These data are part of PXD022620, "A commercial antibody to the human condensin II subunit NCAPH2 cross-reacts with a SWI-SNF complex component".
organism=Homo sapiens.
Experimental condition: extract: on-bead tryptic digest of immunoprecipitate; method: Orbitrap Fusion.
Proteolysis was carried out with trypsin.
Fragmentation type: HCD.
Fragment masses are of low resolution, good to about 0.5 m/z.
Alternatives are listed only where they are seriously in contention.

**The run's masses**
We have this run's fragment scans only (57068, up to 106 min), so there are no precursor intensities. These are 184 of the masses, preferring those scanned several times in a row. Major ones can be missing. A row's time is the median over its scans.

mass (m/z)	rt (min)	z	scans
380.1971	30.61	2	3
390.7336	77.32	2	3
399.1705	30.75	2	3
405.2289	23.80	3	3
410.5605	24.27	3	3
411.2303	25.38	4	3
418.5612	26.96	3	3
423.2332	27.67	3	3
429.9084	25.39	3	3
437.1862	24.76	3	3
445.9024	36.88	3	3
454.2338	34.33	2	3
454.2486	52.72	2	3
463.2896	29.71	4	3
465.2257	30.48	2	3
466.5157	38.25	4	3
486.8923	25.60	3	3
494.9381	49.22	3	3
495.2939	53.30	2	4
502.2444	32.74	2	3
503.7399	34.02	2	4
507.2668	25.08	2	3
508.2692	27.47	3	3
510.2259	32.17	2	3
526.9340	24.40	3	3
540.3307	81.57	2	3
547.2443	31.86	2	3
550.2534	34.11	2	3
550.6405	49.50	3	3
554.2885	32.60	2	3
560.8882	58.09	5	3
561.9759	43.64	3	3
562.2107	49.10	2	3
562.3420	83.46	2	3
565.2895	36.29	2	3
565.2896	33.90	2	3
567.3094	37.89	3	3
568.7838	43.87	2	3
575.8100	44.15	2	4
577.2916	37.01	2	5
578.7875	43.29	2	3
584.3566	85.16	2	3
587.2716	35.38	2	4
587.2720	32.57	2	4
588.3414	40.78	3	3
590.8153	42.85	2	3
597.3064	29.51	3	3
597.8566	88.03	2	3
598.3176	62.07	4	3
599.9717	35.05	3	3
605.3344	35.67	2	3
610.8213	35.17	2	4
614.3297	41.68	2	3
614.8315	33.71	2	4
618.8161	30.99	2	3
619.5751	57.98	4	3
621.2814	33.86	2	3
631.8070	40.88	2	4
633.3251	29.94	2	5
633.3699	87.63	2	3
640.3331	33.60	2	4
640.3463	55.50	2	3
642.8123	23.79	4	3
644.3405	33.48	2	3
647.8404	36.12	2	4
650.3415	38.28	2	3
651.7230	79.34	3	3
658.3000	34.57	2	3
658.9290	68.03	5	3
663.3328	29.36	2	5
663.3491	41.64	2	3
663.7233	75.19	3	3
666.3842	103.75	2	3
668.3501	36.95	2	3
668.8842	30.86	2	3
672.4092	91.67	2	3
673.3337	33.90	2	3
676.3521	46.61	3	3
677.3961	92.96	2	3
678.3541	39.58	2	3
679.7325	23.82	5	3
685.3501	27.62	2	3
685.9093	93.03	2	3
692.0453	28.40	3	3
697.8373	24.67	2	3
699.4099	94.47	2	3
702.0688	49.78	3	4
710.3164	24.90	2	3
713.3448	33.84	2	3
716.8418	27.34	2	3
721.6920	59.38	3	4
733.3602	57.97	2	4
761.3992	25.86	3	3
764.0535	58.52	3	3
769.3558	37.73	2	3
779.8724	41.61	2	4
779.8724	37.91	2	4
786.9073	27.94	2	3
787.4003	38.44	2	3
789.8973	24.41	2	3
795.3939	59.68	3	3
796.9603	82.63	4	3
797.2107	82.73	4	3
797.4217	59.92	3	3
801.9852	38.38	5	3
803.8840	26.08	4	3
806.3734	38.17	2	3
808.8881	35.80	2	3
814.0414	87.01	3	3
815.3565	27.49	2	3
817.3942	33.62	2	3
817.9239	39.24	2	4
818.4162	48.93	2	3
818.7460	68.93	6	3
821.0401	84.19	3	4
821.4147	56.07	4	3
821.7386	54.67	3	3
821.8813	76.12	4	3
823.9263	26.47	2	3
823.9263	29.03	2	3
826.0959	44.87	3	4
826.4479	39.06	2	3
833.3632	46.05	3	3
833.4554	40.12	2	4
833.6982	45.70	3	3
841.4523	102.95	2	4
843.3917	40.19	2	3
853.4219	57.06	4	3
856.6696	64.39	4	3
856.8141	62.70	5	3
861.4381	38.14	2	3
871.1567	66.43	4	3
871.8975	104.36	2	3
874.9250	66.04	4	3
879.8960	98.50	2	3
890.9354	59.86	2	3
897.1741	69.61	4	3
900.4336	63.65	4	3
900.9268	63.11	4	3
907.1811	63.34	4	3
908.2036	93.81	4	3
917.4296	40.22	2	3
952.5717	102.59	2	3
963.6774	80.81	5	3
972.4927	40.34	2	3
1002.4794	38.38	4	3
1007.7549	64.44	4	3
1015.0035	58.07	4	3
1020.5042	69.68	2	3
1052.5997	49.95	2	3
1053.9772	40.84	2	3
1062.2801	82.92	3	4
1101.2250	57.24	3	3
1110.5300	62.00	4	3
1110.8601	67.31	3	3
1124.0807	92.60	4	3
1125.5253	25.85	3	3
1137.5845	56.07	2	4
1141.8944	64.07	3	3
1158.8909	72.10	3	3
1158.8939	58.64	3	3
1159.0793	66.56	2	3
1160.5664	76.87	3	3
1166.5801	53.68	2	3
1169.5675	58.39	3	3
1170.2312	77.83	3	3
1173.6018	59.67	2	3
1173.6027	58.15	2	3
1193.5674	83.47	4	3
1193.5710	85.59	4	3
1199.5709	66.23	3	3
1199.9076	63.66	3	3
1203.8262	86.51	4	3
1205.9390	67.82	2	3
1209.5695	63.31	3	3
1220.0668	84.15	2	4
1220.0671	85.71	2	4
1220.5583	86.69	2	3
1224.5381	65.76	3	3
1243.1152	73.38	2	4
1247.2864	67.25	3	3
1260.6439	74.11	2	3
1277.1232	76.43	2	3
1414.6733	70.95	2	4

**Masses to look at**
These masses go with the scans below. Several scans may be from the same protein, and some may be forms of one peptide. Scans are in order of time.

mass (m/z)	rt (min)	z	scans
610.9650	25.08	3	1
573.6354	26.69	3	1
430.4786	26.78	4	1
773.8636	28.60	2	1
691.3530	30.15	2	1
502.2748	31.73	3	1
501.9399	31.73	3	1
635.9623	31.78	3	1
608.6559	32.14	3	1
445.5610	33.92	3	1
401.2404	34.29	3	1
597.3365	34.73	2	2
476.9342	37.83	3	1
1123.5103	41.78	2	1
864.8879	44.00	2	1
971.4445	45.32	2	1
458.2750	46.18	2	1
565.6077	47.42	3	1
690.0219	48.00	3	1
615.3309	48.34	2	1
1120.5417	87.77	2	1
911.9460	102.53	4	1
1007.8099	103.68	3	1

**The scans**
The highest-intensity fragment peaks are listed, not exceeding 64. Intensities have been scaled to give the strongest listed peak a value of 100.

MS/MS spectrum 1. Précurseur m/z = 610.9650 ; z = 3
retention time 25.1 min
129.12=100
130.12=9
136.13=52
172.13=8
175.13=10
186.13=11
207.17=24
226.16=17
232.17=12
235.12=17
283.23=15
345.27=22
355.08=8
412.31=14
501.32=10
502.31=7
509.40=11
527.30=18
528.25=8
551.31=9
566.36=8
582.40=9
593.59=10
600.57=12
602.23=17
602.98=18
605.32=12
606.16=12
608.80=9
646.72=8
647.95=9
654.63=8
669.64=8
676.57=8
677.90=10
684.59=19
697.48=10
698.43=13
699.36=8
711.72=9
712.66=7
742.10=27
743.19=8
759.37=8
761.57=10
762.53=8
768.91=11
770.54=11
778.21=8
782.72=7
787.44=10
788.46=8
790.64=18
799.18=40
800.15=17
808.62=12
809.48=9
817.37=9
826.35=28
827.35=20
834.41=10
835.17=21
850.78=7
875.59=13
Best match: YANN[Deamidated]SNYKNDVMIRK
Match probability: 60%
Other possibilities: YANNSN[Deamidated]YKNDVMIRK (30%); YAN[Deamidated]NSNYKNDVMIRK (5%)
Localization is not certain.
Source protein: Protein mago nashi homolog 2 (MAGOHB, Q96A72) (or a close relative)
Identified fragments, taking the likeliest candidate: 129.12 -> y1-H2O, 136.13 -> imm(Y), 799.18 -> y13²⁺, 742.10 -> y12²⁺, 207.17 -> a2, 684.59 -> y11²⁺, 235.12 -> b2, 875.59 -> y7, 761.57 -> y6, 593.59 -> b10²⁺, 551.31 -> b5

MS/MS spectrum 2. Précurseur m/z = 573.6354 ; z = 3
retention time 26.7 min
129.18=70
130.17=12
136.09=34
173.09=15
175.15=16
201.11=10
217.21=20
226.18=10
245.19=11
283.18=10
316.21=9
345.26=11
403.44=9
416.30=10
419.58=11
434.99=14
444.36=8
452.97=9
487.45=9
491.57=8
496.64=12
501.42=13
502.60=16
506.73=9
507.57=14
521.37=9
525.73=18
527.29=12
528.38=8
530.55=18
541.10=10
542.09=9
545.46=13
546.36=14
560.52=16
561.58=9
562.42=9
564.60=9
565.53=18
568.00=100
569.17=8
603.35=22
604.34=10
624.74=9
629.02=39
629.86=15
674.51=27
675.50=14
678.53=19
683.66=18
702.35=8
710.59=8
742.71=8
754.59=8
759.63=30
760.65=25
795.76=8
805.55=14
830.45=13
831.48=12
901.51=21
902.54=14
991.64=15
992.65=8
Best match: EAYVHKSVMEELKR
Match probability: 99%
Other possibilities: none
Source protein: Protein mago nashi homolog 2 (MAGOHB, Q96A72) (or a close relative)
Identified fragments: 568.00 -> parent-H2O³⁺, 629.02 -> y10²⁺, 136.09 -> imm(Y), 759.63 -> y12²⁺, 674.51 -> y5, 678.53 -> y11²⁺, 175.15 -> y1, 560.52 -> y9²⁺, 173.09 -> a2, 991.64 -> y8, 805.55 -> y6, 675.50 -> y5 iso1, 545.46 -> y4, 496.64 -> y8²⁺, 416.30 -> y3, 201.11 -> b2, 403.44 -> y6²⁺, 452.97 -> y7²⁺ or y11³⁺, 992.65 -> y8 iso1, 710.59 -> b6-H2O, 795.76 -> y13²⁺

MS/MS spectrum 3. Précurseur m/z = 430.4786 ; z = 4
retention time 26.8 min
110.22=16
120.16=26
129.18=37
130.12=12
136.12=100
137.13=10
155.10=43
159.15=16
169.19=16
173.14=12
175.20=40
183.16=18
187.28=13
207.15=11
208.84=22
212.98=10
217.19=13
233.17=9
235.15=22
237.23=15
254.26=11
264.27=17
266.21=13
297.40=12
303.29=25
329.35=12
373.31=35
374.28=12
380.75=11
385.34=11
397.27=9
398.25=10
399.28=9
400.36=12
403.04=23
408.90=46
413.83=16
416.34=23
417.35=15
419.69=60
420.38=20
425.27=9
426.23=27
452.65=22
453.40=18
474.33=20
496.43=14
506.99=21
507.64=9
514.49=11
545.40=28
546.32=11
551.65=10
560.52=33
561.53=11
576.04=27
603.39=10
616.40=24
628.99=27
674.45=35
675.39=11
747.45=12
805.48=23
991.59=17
Same neutral mass as scan 2, in a different charge state and at about the same time. Shared peaks include that scan's y3, y4, y5, y6, y8, y8²⁺, y9²⁺ and y10²⁺.
Best match: EAYVHKSVMEELKR
Match probability: 99%
Other possibilities: none
Source protein: Protein mago nashi homolog 2 (MAGOHB, Q96A72) (or a close relative)
Identified fragments: 136.12 -> imm(Y), 419.69 -> y10³⁺, 175.20 -> y1, 674.45 -> y5, 560.52 -> y9²⁺, 545.40 -> y4, 628.99 -> y10²⁺, 426.23 -> parent-H2O⁴⁺, 303.29 -> y2, 805.48 -> y6, 416.34 -> y3, 208.84 -> y3²⁺, 183.16 -> b2-H2O, 991.59 -> y8, 110.22 -> imm(H), 496.43 -> y8²⁺, 173.14 -> a2, 675.39 -> y5 iso1, 514.49 -> b9-H2O²⁺, 546.32 -> y4 iso1

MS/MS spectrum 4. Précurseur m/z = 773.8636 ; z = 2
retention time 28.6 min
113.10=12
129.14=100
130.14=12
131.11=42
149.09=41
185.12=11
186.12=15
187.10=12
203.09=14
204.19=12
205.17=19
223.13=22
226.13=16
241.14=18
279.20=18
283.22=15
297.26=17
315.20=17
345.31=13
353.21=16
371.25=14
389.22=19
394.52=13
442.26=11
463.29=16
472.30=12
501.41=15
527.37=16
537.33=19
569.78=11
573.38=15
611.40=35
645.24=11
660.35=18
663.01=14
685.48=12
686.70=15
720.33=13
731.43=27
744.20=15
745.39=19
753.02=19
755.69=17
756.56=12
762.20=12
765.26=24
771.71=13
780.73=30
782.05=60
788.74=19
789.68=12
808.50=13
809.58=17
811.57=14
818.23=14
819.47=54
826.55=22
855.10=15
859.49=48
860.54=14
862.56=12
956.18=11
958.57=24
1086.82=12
Best match: TTEEQVQASTPCPR
Match probability: 90%
Other possibilities: none
Source protein: Ribosome biogenesis protein BOP1 (BOP1, Q14137)
Identified fragments: 859.49 -> y8, 731.43 -> y7, 958.57 -> y9, 765.26 -> parent-H2O²⁺, 660.35 -> y6, 573.38 -> y5, 203.09 -> b2, 860.54 -> y8 iso1, 472.30 -> y4, 185.12 -> b2-H2O

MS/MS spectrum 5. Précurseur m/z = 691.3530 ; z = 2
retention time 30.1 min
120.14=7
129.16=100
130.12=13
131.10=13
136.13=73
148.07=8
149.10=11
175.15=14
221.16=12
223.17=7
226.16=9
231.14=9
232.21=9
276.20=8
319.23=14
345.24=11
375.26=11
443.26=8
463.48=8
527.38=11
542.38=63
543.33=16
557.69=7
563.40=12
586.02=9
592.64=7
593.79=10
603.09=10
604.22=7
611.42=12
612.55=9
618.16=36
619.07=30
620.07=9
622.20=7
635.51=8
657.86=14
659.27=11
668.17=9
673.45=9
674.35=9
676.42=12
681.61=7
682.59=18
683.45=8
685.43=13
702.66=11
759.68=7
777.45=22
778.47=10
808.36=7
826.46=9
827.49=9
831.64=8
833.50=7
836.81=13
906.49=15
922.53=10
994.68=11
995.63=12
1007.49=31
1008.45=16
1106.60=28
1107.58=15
Best match: KFVTETLEDGSR
Match probability: 99%
Other possibilities: none
Source protein: Testis-expressed protein 10 (TEX10, Q9NXF1)
Identified fragments: 1007.49 -> y9, 1106.60 -> y10, 777.45 -> y7, 682.59 -> parent-H2O²⁺, 1008.45 -> y9 iso1, 1107.58 -> y10 iso1, 906.49 -> y8, 175.15 -> y1, 319.23 -> y3, 563.40 -> y5, 676.42 -> y6, 375.26 -> b3, 778.47 -> y7 iso1, 276.20 -> b2, 120.14 -> imm(F)

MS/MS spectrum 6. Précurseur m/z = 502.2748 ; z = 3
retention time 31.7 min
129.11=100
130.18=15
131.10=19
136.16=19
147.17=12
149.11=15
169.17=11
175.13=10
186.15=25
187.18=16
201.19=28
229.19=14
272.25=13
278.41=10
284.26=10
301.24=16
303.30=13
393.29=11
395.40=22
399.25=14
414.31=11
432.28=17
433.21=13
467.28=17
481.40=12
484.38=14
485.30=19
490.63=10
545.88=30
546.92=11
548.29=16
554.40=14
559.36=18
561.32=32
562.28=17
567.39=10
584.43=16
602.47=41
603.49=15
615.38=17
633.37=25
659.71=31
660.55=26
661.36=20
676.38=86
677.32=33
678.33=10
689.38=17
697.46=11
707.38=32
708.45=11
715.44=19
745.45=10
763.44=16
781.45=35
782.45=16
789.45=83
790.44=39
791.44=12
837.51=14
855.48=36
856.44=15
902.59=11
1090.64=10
Best match: GKDISTILDEERK isolated at M+1
Match probability: 99%
Other possibilities: none
Source protein: Remodeling and spacing factor 1 (RSF1, Q96T23)
Identified fragments: 129.11 -> y1-H2O, 676.38 -> y5, 789.45 -> y6, 602.47 -> y10²⁺, 790.44 -> y6 iso1, 677.32 -> y5 iso1, 561.32 -> y4, 659.71 -> y11²⁺, 545.88 -> y9²⁺, 186.15 -> b2, 395.40 -> y6²⁺, 715.44 -> b7, 432.28 -> y3, 301.24 -> b3, 303.30 -> y2, 147.17 -> y1, 902.59 -> y7, 414.31 -> b4, 697.46 -> b7-H2O, 169.17 -> b2-NH3, 1090.64 -> y9

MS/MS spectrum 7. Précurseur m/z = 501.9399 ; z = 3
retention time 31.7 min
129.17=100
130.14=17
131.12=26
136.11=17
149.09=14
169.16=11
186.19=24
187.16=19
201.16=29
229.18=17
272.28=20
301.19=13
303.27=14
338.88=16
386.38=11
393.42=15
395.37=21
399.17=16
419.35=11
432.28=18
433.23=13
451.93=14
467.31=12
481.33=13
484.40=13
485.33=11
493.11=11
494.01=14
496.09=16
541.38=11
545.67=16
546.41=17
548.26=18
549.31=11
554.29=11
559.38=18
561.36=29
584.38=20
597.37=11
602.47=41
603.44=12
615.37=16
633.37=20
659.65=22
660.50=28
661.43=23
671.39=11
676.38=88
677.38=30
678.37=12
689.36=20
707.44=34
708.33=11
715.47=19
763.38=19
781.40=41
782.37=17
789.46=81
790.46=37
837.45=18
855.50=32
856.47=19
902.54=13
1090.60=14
Best match: GKDISTILDEERK
Match probability: 99%
Other possibilities: none
Source protein: Remodeling and spacing factor 1 (RSF1, Q96T23)
Identified fragments: 129.17 -> y1-H2O, 676.38 -> y5, 789.46 -> y6, 602.47 -> y10²⁺ or b6, 790.46 -> y6 iso1, 677.38 -> y5 iso1, 561.36 -> y4, 186.19 -> b2, 395.37 -> y6²⁺, 584.38 -> b6-H2O, 715.47 -> b7, 432.28 -> y3, 338.88 -> y5²⁺, 496.09 -> parent-H2O³⁺, 451.93 -> y7²⁺, 1090.60 -> y9, 303.27 -> y2, 301.19 -> b3, 902.54 -> y7, 169.16 -> b2-NH3

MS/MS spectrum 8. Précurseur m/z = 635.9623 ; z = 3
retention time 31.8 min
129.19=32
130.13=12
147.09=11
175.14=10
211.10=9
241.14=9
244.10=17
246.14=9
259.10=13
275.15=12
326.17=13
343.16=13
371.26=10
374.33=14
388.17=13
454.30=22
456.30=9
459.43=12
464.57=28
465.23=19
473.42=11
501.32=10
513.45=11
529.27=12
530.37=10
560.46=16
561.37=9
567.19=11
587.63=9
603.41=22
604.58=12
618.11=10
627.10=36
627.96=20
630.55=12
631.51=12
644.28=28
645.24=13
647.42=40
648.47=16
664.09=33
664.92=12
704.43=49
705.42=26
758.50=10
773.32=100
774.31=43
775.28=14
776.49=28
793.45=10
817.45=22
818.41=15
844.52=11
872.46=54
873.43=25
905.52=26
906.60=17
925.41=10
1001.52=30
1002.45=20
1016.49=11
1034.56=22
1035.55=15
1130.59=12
Best match: RGEGEDEVEEESTALQK
Match probability: 99%
Other possibilities: none
Source protein: Remodeling and spacing factor 1 (RSF1, Q96T23)
Identified fragments: 773.32 -> b7, 872.46 -> b8, 774.31 -> b7 iso1, 647.42 -> y6, 129.19 -> a1 or y1-H2O, 1001.52 -> b9, 644.28 -> b6, 776.49 -> y7, 905.52 -> y8, 873.43 -> b8 iso1, 1034.56 -> y9, 1002.45 -> b9 iso1, 906.60 -> y8 iso1, 560.46 -> y5, 648.47 -> y6 iso1, 1035.55 -> y9 iso1, 343.16 -> b3, 388.17 -> y3, 326.17 -> b3-NH3, 645.24 -> b6 iso1, 529.27 -> b5, 275.15 -> y2, 459.43 -> y4, 1130.59 -> b10, 630.55 -> b11²⁺, 147.09 -> y1, 758.50 -> y7-H2O, 501.32 -> b9²⁺ or a5, 371.26 -> y3-NH3

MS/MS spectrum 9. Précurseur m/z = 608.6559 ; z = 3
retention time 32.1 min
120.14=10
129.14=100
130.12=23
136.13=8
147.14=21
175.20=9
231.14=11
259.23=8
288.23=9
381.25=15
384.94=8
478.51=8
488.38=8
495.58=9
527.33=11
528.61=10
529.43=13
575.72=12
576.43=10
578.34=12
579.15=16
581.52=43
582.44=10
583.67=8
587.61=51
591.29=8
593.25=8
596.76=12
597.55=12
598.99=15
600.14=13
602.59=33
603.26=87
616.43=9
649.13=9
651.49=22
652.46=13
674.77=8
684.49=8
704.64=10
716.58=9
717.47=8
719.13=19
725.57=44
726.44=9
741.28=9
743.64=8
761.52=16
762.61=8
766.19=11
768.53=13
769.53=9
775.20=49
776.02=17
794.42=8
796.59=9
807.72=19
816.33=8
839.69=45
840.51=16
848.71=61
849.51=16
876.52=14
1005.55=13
Best match: KFVTETLEDGSRLNSK
Match probability: 99%
Other possibilities: none
Source protein: Testis-expressed protein 10 (TEX10, Q9NXF1)
Identified fragments: 129.14 -> y1-H2O, 848.71 -> y15²⁺, 775.20 -> y14²⁺, 839.69 -> b15²⁺, 725.57 -> y13²⁺, 602.59 -> parent-H2O³⁺, 147.14 -> y1, 761.52 -> y7, 381.25 -> y7²⁺, 876.52 -> y8, 1005.55 -> y9, 704.64 -> y6, 120.14 -> imm(F), 762.61 -> y7 iso1, 674.77 -> y12²⁺, 743.64 -> y7-H2O, 259.23 -> b2-NH3

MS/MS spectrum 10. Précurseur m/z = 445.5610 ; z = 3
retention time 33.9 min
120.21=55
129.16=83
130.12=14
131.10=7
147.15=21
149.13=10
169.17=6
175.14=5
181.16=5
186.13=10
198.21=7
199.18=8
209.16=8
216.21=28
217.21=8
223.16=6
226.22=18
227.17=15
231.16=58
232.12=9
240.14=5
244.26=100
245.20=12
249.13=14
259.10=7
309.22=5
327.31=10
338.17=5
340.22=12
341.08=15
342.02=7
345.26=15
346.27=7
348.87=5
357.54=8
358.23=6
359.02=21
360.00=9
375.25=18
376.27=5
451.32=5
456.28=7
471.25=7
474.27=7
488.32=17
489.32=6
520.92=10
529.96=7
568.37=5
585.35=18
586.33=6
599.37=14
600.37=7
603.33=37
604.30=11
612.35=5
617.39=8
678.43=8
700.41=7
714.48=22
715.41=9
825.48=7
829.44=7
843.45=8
Best match: EFSKEPELMPK
Match probability: 99%
Other possibilities: none
Source protein: Inner centromere protein (INCENP, Q9NQS7)
Identified fragments: 244.26 -> y2, 129.16 -> y1-H2O, 120.21 -> imm(F), 603.33 -> y10²⁺, 714.48 -> y6, 147.15 -> y1, 375.25 -> y3, 226.22 -> y2-H2O, 488.32 -> y4, 599.37 -> y5-H2O, 249.13 -> a2, 520.92 -> y9-H2O²⁺, 715.41 -> y6 iso1, 843.45 -> y7, 617.39 -> y5, 700.41 -> b6-H2O, 529.96 -> y9²⁺, 829.44 -> b7-H2O, 259.10 -> b2-H2O, 474.27 -> b4-H2O, 825.48 -> y7-H2O, 489.32 -> y4 iso1, 376.27 -> y3 iso1, 309.22 -> y5²⁺

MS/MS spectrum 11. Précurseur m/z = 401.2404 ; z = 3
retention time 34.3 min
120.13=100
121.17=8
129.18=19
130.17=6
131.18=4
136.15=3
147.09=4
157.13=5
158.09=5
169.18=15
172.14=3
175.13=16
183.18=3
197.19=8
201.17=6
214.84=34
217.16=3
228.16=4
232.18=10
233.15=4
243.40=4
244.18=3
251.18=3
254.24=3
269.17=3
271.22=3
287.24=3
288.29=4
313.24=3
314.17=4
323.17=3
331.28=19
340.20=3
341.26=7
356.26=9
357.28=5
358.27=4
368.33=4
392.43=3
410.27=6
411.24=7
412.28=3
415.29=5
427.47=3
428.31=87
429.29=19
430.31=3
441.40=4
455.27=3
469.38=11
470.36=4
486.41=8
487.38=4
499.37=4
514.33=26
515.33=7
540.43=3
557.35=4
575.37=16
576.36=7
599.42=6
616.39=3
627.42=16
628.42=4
Best match: SAKAGVIFPVGR
Match probability: 99%
Other possibilities: none
Source protein: Core histone macro-H2A.1 (MACROH2A1, O75367)
Identified fragments: 120.13 -> imm(F), 428.31 -> y4, 214.84 -> y4²⁺, 514.33 -> b6 or b11²⁺, 429.29 -> y4 iso1, 331.28 -> y3, 575.37 -> y5, 175.13 -> y1, 627.42 -> b7, 232.18 -> y2, 576.36 -> y5 iso1, 341.26 -> b4-NH3, 415.29 -> b5, 628.42 -> b7 iso1, 269.17 -> b3-H2O, 340.20 -> b4-H2O, 287.24 -> b3

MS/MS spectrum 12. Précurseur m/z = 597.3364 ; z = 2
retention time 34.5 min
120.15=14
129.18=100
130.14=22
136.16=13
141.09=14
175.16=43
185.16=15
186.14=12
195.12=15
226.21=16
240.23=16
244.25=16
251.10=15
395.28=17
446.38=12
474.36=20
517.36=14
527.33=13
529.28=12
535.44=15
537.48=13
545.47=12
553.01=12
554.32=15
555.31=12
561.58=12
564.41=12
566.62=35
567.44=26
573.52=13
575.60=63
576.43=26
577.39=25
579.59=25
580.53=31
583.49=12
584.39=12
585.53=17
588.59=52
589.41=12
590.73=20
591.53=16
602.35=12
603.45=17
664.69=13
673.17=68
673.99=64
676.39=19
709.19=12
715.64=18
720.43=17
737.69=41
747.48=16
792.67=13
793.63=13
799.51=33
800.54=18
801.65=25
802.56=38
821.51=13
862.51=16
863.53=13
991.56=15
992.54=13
Best match: [Gln->pyro-Glu]-QLLGPNAAALSR
Match probability: 70%
Other possibilities: none of these (30%)
Source protein: Pleckstrin homology domain-containing family G member 2 (PLEKHG2, Q9H7P9), if the peptide is right
Identified fragments: 175.16 -> y1, 799.51 -> y8, 474.36 -> b5-H2O, 800.54 -> y8 iso1, 395.28 -> b4, 244.25 -> y2-H2O, 517.36 -> y5, 446.38 -> y4

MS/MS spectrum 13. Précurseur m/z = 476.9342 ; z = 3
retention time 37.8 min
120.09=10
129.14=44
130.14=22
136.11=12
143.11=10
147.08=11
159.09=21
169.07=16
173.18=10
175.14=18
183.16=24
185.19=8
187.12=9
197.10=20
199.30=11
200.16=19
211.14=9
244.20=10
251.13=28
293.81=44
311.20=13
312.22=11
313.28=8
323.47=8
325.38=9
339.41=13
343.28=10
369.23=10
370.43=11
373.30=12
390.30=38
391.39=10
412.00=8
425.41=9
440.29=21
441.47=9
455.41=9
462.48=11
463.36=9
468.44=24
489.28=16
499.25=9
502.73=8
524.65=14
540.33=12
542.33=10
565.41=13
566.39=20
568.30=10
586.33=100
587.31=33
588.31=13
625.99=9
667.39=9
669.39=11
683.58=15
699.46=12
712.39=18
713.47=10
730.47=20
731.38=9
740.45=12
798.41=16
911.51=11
Best match: AKGVWSTLPVNEK
Match probability: 99%
Other possibilities: none
Source protein: YTH domain-containing protein 1 (YTHDC1, Q96MU7)
Identified fragments: 586.33 -> y5, 293.81 -> y5²⁺, 129.14 -> y1-H2O or b3²⁺, 390.30 -> y3, 587.31 -> y5 iso1, 183.16 -> b2-NH3, 159.09 -> imm(W), 730.47 -> b7, 200.16 -> b2, 712.39 -> b7-H2O, 489.28 -> y4, 699.46 -> y6, 147.08 -> y1, 713.47 -> b7-H2O iso1, 568.30 -> y5-H2O or b11-H2O²⁺, 542.33 -> b5, 391.39 -> y3 iso1, 731.38 -> b7 iso1

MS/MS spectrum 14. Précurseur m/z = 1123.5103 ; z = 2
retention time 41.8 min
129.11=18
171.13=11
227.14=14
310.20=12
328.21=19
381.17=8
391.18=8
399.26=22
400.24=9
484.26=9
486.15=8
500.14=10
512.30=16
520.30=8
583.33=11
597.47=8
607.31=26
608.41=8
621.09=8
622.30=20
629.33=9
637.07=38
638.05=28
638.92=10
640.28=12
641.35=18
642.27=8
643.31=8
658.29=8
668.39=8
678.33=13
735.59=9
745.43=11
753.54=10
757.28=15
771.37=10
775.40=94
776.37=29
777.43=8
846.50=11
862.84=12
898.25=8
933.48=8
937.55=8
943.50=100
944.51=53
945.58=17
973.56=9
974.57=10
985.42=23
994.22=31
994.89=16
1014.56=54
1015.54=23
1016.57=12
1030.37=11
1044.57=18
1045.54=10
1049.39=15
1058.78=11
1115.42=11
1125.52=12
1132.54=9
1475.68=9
Best match: STAPETAIECTQAPAPASEDEK
Match probability: 90%
Other possibilities: none
Source protein: Chromodomain-helicase-DNA-binding protein 4 (CHD4, Q14839)
Identified fragments: 943.50 -> y9, 775.40 -> y7, 1014.56 -> y10, 944.51 -> y9 iso1, 994.22 -> y19²⁺, 776.37 -> y7 iso1, 607.31 -> y5, 985.42 -> b10-H2O, 1015.54 -> y10 iso1, 622.30 -> y12²⁺, 641.35 -> b7-NH3, 129.11 -> y1-H2O, 678.33 -> y6, 1125.52 -> y11-NH3, 640.28 -> b7-H2O, 171.13 -> b2-H2O, 846.50 -> y8, 771.37 -> b8, 753.54 -> b8-H2O, 1475.68 -> y14, 608.41 -> y5 iso1, 658.29 -> b7, 520.30 -> y4, 391.18 -> y3, 642.27 -> b7-NH3 iso1, 486.15 -> b5

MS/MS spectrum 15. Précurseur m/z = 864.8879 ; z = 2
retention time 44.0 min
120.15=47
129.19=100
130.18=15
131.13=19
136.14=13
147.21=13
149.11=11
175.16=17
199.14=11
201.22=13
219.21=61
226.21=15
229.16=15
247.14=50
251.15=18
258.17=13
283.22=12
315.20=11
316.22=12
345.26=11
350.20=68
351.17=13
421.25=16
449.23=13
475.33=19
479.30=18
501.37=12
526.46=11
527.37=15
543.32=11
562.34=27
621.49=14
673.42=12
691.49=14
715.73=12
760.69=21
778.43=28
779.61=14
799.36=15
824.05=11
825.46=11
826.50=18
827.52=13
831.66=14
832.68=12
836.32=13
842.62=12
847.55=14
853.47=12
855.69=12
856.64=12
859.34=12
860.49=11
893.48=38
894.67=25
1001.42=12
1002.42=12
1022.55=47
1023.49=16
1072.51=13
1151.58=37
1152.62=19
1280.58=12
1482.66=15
Best match: VFCVEEEDSESSLQK
Match probability: 90%
Other possibilities: none
Source protein: Ribosomal RNA processing protein 1 homolog B (RRP1B, Q14684)
Identified fragments: 129.19 -> y1-H2O, 350.20 -> b3, 219.21 -> a2, 247.14 -> b2, 120.15 -> imm(F), 1022.55 -> y9, 893.48 -> y8, 1151.58 -> y10, 778.43 -> y7, 562.34 -> y5, 894.67 -> y8 iso1, 475.33 -> y4, 1152.62 -> y10 iso1, 421.25 -> a4, 1023.49 -> y9 iso1, 229.16 -> b2-H2O, 1482.66 -> y13, 691.49 -> y6, 779.61 -> y7 iso1, 147.21 -> y1, 449.23 -> b4, 351.17 -> b3 iso1, 836.32 -> b7, 258.17 -> y2-NH3, 1280.58 -> y11, 673.42 -> y6-H2O

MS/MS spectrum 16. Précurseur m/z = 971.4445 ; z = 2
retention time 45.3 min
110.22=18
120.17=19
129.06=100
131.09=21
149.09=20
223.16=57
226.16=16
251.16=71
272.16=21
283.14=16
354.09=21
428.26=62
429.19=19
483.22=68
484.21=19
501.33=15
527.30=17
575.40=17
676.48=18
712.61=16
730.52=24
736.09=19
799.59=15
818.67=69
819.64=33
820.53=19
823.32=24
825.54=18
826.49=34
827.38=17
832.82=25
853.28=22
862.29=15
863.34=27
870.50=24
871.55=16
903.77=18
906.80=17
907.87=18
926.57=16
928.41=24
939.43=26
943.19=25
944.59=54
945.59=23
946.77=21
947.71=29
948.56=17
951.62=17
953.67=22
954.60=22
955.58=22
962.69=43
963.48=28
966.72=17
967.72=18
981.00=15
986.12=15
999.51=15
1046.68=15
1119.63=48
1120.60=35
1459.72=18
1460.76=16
Best match: HLCEPGADGAETFADGVPR
Match probability: 90%
Other possibilities: none
Source protein: Chromodomain-helicase-DNA-binding protein 4 (CHD4, Q14839) (or a close relative)
Identified fragments: 251.16 -> b2, 483.22 -> b4, 428.26 -> y4, 223.16 -> a2, 1119.63 -> y11, 962.69 -> parent-H2O²⁺, 1120.60 -> y11 iso1, 730.52 -> y15²⁺, 823.32 -> b8, 354.09 -> b3, 272.16 -> y2, 120.17 -> imm(F), 484.21 -> b4 iso1, 429.19 -> y4 iso1, 1459.72 -> y15, 1460.76 -> y15 iso1, 862.29 -> b9-H2O or y8

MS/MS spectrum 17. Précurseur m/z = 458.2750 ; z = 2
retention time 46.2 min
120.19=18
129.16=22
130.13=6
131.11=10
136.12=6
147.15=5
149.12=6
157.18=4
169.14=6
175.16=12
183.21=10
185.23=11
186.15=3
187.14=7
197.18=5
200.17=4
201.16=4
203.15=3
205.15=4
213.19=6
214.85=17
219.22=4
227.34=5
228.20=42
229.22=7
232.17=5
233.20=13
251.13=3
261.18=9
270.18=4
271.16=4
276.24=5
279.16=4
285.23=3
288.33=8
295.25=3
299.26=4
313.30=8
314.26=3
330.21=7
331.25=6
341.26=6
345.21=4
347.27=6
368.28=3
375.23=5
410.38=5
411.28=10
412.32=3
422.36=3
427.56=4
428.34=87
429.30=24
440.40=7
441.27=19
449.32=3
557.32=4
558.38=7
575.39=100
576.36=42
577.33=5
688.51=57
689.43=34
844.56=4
Relative to scan 11, this peptide measures about 286.16 Da lighter. The peaks in common include scan 11's y1, y2, y3, y4, y4²⁺ and y5. Moved by the same mass: that scan's b5 to 129.16 (b2 here), b7 to 341.26 (b4 here).
Best match: AGVIFPVGR
Match probability: 99%
Other possibilities: none
Source protein: Core histone macro-H2A.1 (MACROH2A1, O75367) (or a close relative)
Identified fragments: 575.39 -> y5, 428.34 -> y4, 688.51 -> y6, 228.20 -> b3, 576.36 -> y5 iso1, 689.43 -> y6 iso1, 429.30 -> y4 iso1, 129.16 -> b2, 120.19 -> imm(F), 214.85 -> y4²⁺, 175.16 -> y1, 411.28 -> y4-NH3, 558.38 -> y5-NH3, 341.26 -> b4, 331.25 -> y3, 232.17 -> y2, 157.18 -> y1-H2O, 844.56 -> y8, 200.17 -> a3, 412.32 -> y4-NH3 iso1

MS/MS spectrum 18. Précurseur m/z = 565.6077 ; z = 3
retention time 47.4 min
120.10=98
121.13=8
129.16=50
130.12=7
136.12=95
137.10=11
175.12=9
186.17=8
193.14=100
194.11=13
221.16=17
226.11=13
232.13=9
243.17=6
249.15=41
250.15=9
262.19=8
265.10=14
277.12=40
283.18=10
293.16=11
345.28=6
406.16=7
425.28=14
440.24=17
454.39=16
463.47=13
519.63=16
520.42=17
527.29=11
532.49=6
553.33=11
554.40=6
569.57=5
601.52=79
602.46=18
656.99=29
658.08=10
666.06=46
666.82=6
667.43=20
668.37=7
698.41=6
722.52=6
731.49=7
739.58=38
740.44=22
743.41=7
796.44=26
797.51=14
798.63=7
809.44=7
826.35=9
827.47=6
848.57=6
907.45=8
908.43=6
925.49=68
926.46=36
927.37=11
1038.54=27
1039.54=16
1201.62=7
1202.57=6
Best match: ALEPSAVQEEFMTSR
Match probability: 90%
Other possibilities: none
Source protein: DNA polymerase subunit gamma-1 (POLG, P54098)
Identified fragments: 120.10 -> imm(F), 601.52 -> b11²⁺, 925.49 -> b9, 926.46 -> b9 iso1, 796.44 -> b8, 454.39 -> b9-H2O²⁺, 797.51 -> b8 iso1, 463.47 -> b9²⁺, 175.12 -> y1, 262.19 -> y2, 907.45 -> b9-H2O, 1201.62 -> b11, 345.28 -> y3-H2O, 1202.57 -> b11 iso1

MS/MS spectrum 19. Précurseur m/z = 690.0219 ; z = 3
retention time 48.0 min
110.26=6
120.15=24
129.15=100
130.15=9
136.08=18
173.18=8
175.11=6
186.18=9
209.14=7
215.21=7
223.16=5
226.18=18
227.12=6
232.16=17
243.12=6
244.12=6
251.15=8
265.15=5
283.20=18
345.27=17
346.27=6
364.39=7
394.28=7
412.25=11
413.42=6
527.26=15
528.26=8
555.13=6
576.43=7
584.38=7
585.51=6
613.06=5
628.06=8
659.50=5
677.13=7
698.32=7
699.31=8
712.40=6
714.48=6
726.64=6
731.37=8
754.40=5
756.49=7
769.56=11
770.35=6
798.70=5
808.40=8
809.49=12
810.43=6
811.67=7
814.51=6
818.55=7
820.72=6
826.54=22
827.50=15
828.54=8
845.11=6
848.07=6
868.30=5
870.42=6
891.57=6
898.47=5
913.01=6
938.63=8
Best match: EQLTEHLCTIIQQNELR
Match probability: 90%
Other possibilities: none
Source protein: RAB6-interacting golgin (GORAB, Q5T7V8)
Identified fragments: 826.54 -> b14²⁺, 769.56 -> b13²⁺, 186.18 -> b3²⁺, 938.63 -> b16-H2O²⁺, 175.11 -> y1, 659.50 -> y5

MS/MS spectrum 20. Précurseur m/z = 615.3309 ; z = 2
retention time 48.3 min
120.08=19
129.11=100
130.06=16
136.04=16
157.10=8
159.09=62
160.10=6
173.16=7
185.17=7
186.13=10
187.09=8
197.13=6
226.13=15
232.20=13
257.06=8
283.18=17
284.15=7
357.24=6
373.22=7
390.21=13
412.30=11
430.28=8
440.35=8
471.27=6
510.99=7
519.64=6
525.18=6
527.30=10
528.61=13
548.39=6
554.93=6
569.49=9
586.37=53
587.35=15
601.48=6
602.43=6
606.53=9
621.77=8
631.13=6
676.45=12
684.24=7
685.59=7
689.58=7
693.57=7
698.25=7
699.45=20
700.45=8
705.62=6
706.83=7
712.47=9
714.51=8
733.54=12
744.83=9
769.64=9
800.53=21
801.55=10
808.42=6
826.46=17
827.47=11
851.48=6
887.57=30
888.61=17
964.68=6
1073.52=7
Compared with scan 13, this peptide measures about 199.13 Da lighter. Shared peaks include scan 13's y3, y5 and y6.
Best match: GVWSTLPVNEK
Match probability: 99%
Other possibilities: none
Source protein: YTH domain-containing protein 1 (YTHDC1, Q96MU7)
Identified fragments: 129.11 -> a2, 159.09 -> imm(W), 586.37 -> y5, 887.57 -> y8, 800.53 -> y7, 699.45 -> y6, 888.61 -> y8 iso1, 587.35 -> y5 iso1, 390.21 -> y3, 412.30 -> b4-H2O, 801.55 -> y7 iso1, 606.53 -> parent-H2O²⁺, 157.10 -> b2, 700.45 -> y6 iso1, 430.28 -> b4, 373.22 -> y3-NH3, 1073.52 -> y9, 471.27 -> y4-H2O

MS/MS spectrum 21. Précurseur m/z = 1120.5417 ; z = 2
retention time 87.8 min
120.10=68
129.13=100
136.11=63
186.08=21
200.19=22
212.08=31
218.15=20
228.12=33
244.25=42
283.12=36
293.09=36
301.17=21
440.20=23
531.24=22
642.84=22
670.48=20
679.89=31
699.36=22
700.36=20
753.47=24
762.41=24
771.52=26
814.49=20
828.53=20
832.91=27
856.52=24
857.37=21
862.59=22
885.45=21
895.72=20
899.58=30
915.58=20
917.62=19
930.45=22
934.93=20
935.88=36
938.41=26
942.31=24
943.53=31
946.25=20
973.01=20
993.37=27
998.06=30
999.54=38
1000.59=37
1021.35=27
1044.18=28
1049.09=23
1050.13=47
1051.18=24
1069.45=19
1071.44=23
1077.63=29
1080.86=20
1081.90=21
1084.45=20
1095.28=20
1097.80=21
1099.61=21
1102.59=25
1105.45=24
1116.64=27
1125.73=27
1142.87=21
Best match: no confident match

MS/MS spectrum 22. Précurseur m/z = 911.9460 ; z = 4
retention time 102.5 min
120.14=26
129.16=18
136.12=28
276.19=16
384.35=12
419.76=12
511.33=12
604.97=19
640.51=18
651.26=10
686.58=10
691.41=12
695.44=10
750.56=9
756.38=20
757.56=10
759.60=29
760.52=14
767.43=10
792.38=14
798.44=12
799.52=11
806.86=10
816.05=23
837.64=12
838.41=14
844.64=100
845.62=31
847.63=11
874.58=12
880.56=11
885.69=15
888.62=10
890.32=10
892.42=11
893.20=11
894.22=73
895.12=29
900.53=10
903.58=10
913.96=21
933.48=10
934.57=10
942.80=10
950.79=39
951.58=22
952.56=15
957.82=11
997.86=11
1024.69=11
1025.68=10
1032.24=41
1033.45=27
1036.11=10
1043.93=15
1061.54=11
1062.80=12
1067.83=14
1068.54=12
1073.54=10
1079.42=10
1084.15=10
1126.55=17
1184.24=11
Best match: FQSSAVM[+15.9949]ALQEACEAYLVGLFEDTNLCAIHAKR
Match probability: 90%
Other possibilities: none
Source protein: Histone H3.1 (H3C1, P68431)
Identified fragments: 844.64 -> y15²⁺, 894.22 -> y16²⁺, 1032.24 -> y18²⁺, 950.79 -> y17²⁺, 759.60 -> y13²⁺, 136.12 -> imm(Y), 120.14 -> imm(F), 816.05 -> y14²⁺, 1126.55 -> y10, 276.19 -> b2, 838.41 -> b8, 1067.83 -> y19²⁺, 798.44 -> y7, 511.33 -> y4, 1061.54 -> b10-H2O, 695.44 -> y6, 934.57 -> b9-NH3, 933.48 -> b9-H2O, 1079.42 -> b10, 767.43 -> b7

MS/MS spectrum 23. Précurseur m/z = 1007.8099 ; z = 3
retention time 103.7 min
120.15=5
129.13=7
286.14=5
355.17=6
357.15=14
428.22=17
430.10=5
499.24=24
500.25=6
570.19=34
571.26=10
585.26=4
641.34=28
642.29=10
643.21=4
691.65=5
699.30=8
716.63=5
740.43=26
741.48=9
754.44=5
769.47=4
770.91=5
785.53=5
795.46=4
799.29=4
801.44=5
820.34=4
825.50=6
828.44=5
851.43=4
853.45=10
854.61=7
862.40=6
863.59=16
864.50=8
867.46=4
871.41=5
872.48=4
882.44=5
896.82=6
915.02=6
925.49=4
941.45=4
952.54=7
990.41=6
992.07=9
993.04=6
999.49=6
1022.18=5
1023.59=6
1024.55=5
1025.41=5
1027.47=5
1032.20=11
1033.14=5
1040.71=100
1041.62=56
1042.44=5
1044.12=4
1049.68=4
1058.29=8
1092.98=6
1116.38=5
Best match: [+42.0106]-ATAAAAAAVMAPPGCPGSCPNFAVVCSFLER
Match probability: 90%
Other possibilities: none
Source protein: Remodeling and spacing factor 1 (RSF1, Q96T23)
Identified fragments: 1040.71 -> y20²⁺, 570.19 -> b7, 641.34 -> b8, 740.43 -> b9, 499.24 -> b6, 428.22 -> b5, 863.59 -> y16²⁺, 357.15 -> b4, 1032.20 -> y20-NH3²⁺, 642.29 -> b8 iso1, 853.45 -> y7, 571.26 -> b7 iso1, 992.07 -> y19²⁺, 741.48 -> b9 iso1, 952.54 -> y8, 854.61 -> y7 iso1, 1023.59 -> y9, 500.25 -> b6 iso1, 915.02 -> y17²⁺, 871.41 -> b10, 754.44 -> y6, 120.15 -> imm(F), 1024.55 -> y9 iso1, 769.47 -> b18²⁺

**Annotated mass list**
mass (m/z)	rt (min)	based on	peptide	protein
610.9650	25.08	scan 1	YANN[Deamidated]SNYKNDVMIRK (site uncertain)	MAGOHB (or a close relative)
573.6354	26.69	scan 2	EAYVHKSVMEELKR	MAGOHB (or a close relative)
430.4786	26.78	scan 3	EAYVHKSVMEELKR	MAGOHB (or a close relative)
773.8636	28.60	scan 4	TTEEQVQASTPCPR	BOP1
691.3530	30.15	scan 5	KFVTETLEDGSR	TEX10
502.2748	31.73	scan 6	GKDISTILDEERK isolated at M+1	RSF1
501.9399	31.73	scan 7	GKDISTILDEERK	RSF1
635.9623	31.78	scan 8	RGEGEDEVEEESTALQK	RSF1
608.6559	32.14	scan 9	KFVTETLEDGSRLNSK	TEX10
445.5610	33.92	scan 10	EFSKEPELMPK	INCENP
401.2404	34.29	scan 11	SAKAGVIFPVGR	MACROH2A1
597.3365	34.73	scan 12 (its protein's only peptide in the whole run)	[Gln->pyro-Glu]-QLLGPNAAALSR (uncertain)	PLEKHG2, if the peptide is right (rests on one peptide)
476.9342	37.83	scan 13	AKGVWSTLPVNEK	YTHDC1
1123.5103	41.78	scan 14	STAPETAIECTQAPAPASEDEK	CHD4
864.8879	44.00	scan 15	VFCVEEEDSESSLQK	RRP1B
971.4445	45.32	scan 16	HLCEPGADGAETFADGVPR	CHD4 (or a close relative)
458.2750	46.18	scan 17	AGVIFPVGR	MACROH2A1 (or a close relative)
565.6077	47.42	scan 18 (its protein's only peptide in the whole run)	ALEPSAVQEEFMTSR	POLG (rests on one peptide)
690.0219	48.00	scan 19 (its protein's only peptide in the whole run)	EQLTEHLCTIIQQNELR	GORAB (rests on one peptide)
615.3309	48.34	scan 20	GVWSTLPVNEK	YTHDC1
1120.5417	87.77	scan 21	unlabelled	-
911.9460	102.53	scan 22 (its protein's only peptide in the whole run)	FQSSAVM[+15.9949]ALQEACEAYLVGLFEDTNLCAIHAKR	H3C1 (rests on one peptide)
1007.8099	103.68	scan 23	[+42.0106]-ATAAAAAAVMAPPGCPGSCPNFAVVCSFLER	RSF1

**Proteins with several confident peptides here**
- Scans 1, 2 and 3: 2 peptides of Protein mago nashi homolog 2 (MAGOHB, Q96A72). These scans cover residues 36-64 of its 148 residues. Each could also come from a close relative.
- Scans 5 and 9: 2 peptides of Testis-expressed protein 10 (TEX10, Q9NXF1). These scans cover residues 462-477 of its 929 residues.
- Scans 6, 7, 8 and 23: 3 peptides of Remodeling and spacing factor 1 (RSF1, Q96T23). These scans cover residues 2-32, 800-816 and 1060-1072 of its 1441 residues.
- Scans 11 and 17: 2 peptides of Core histone macro-H2A.1 (MACROH2A1, O75367). These scans cover residues 16-27 of its 369 residues. 1 of the peptides could also come from a close relative.
- Scans 13 and 20: 2 peptides of YTH domain-containing protein 1 (YTHDC1, Q96MU7). These scans cover residues 373-385 of its 727 residues.
- Scans 14 and 16: 2 peptides of Chromodomain-helicase-DNA-binding protein 4 (CHD4, Q14839). These scans cover residues 1466-1484 and 1585-1606 of its 1912 residues. 1 of the peptides could also come from a close relative.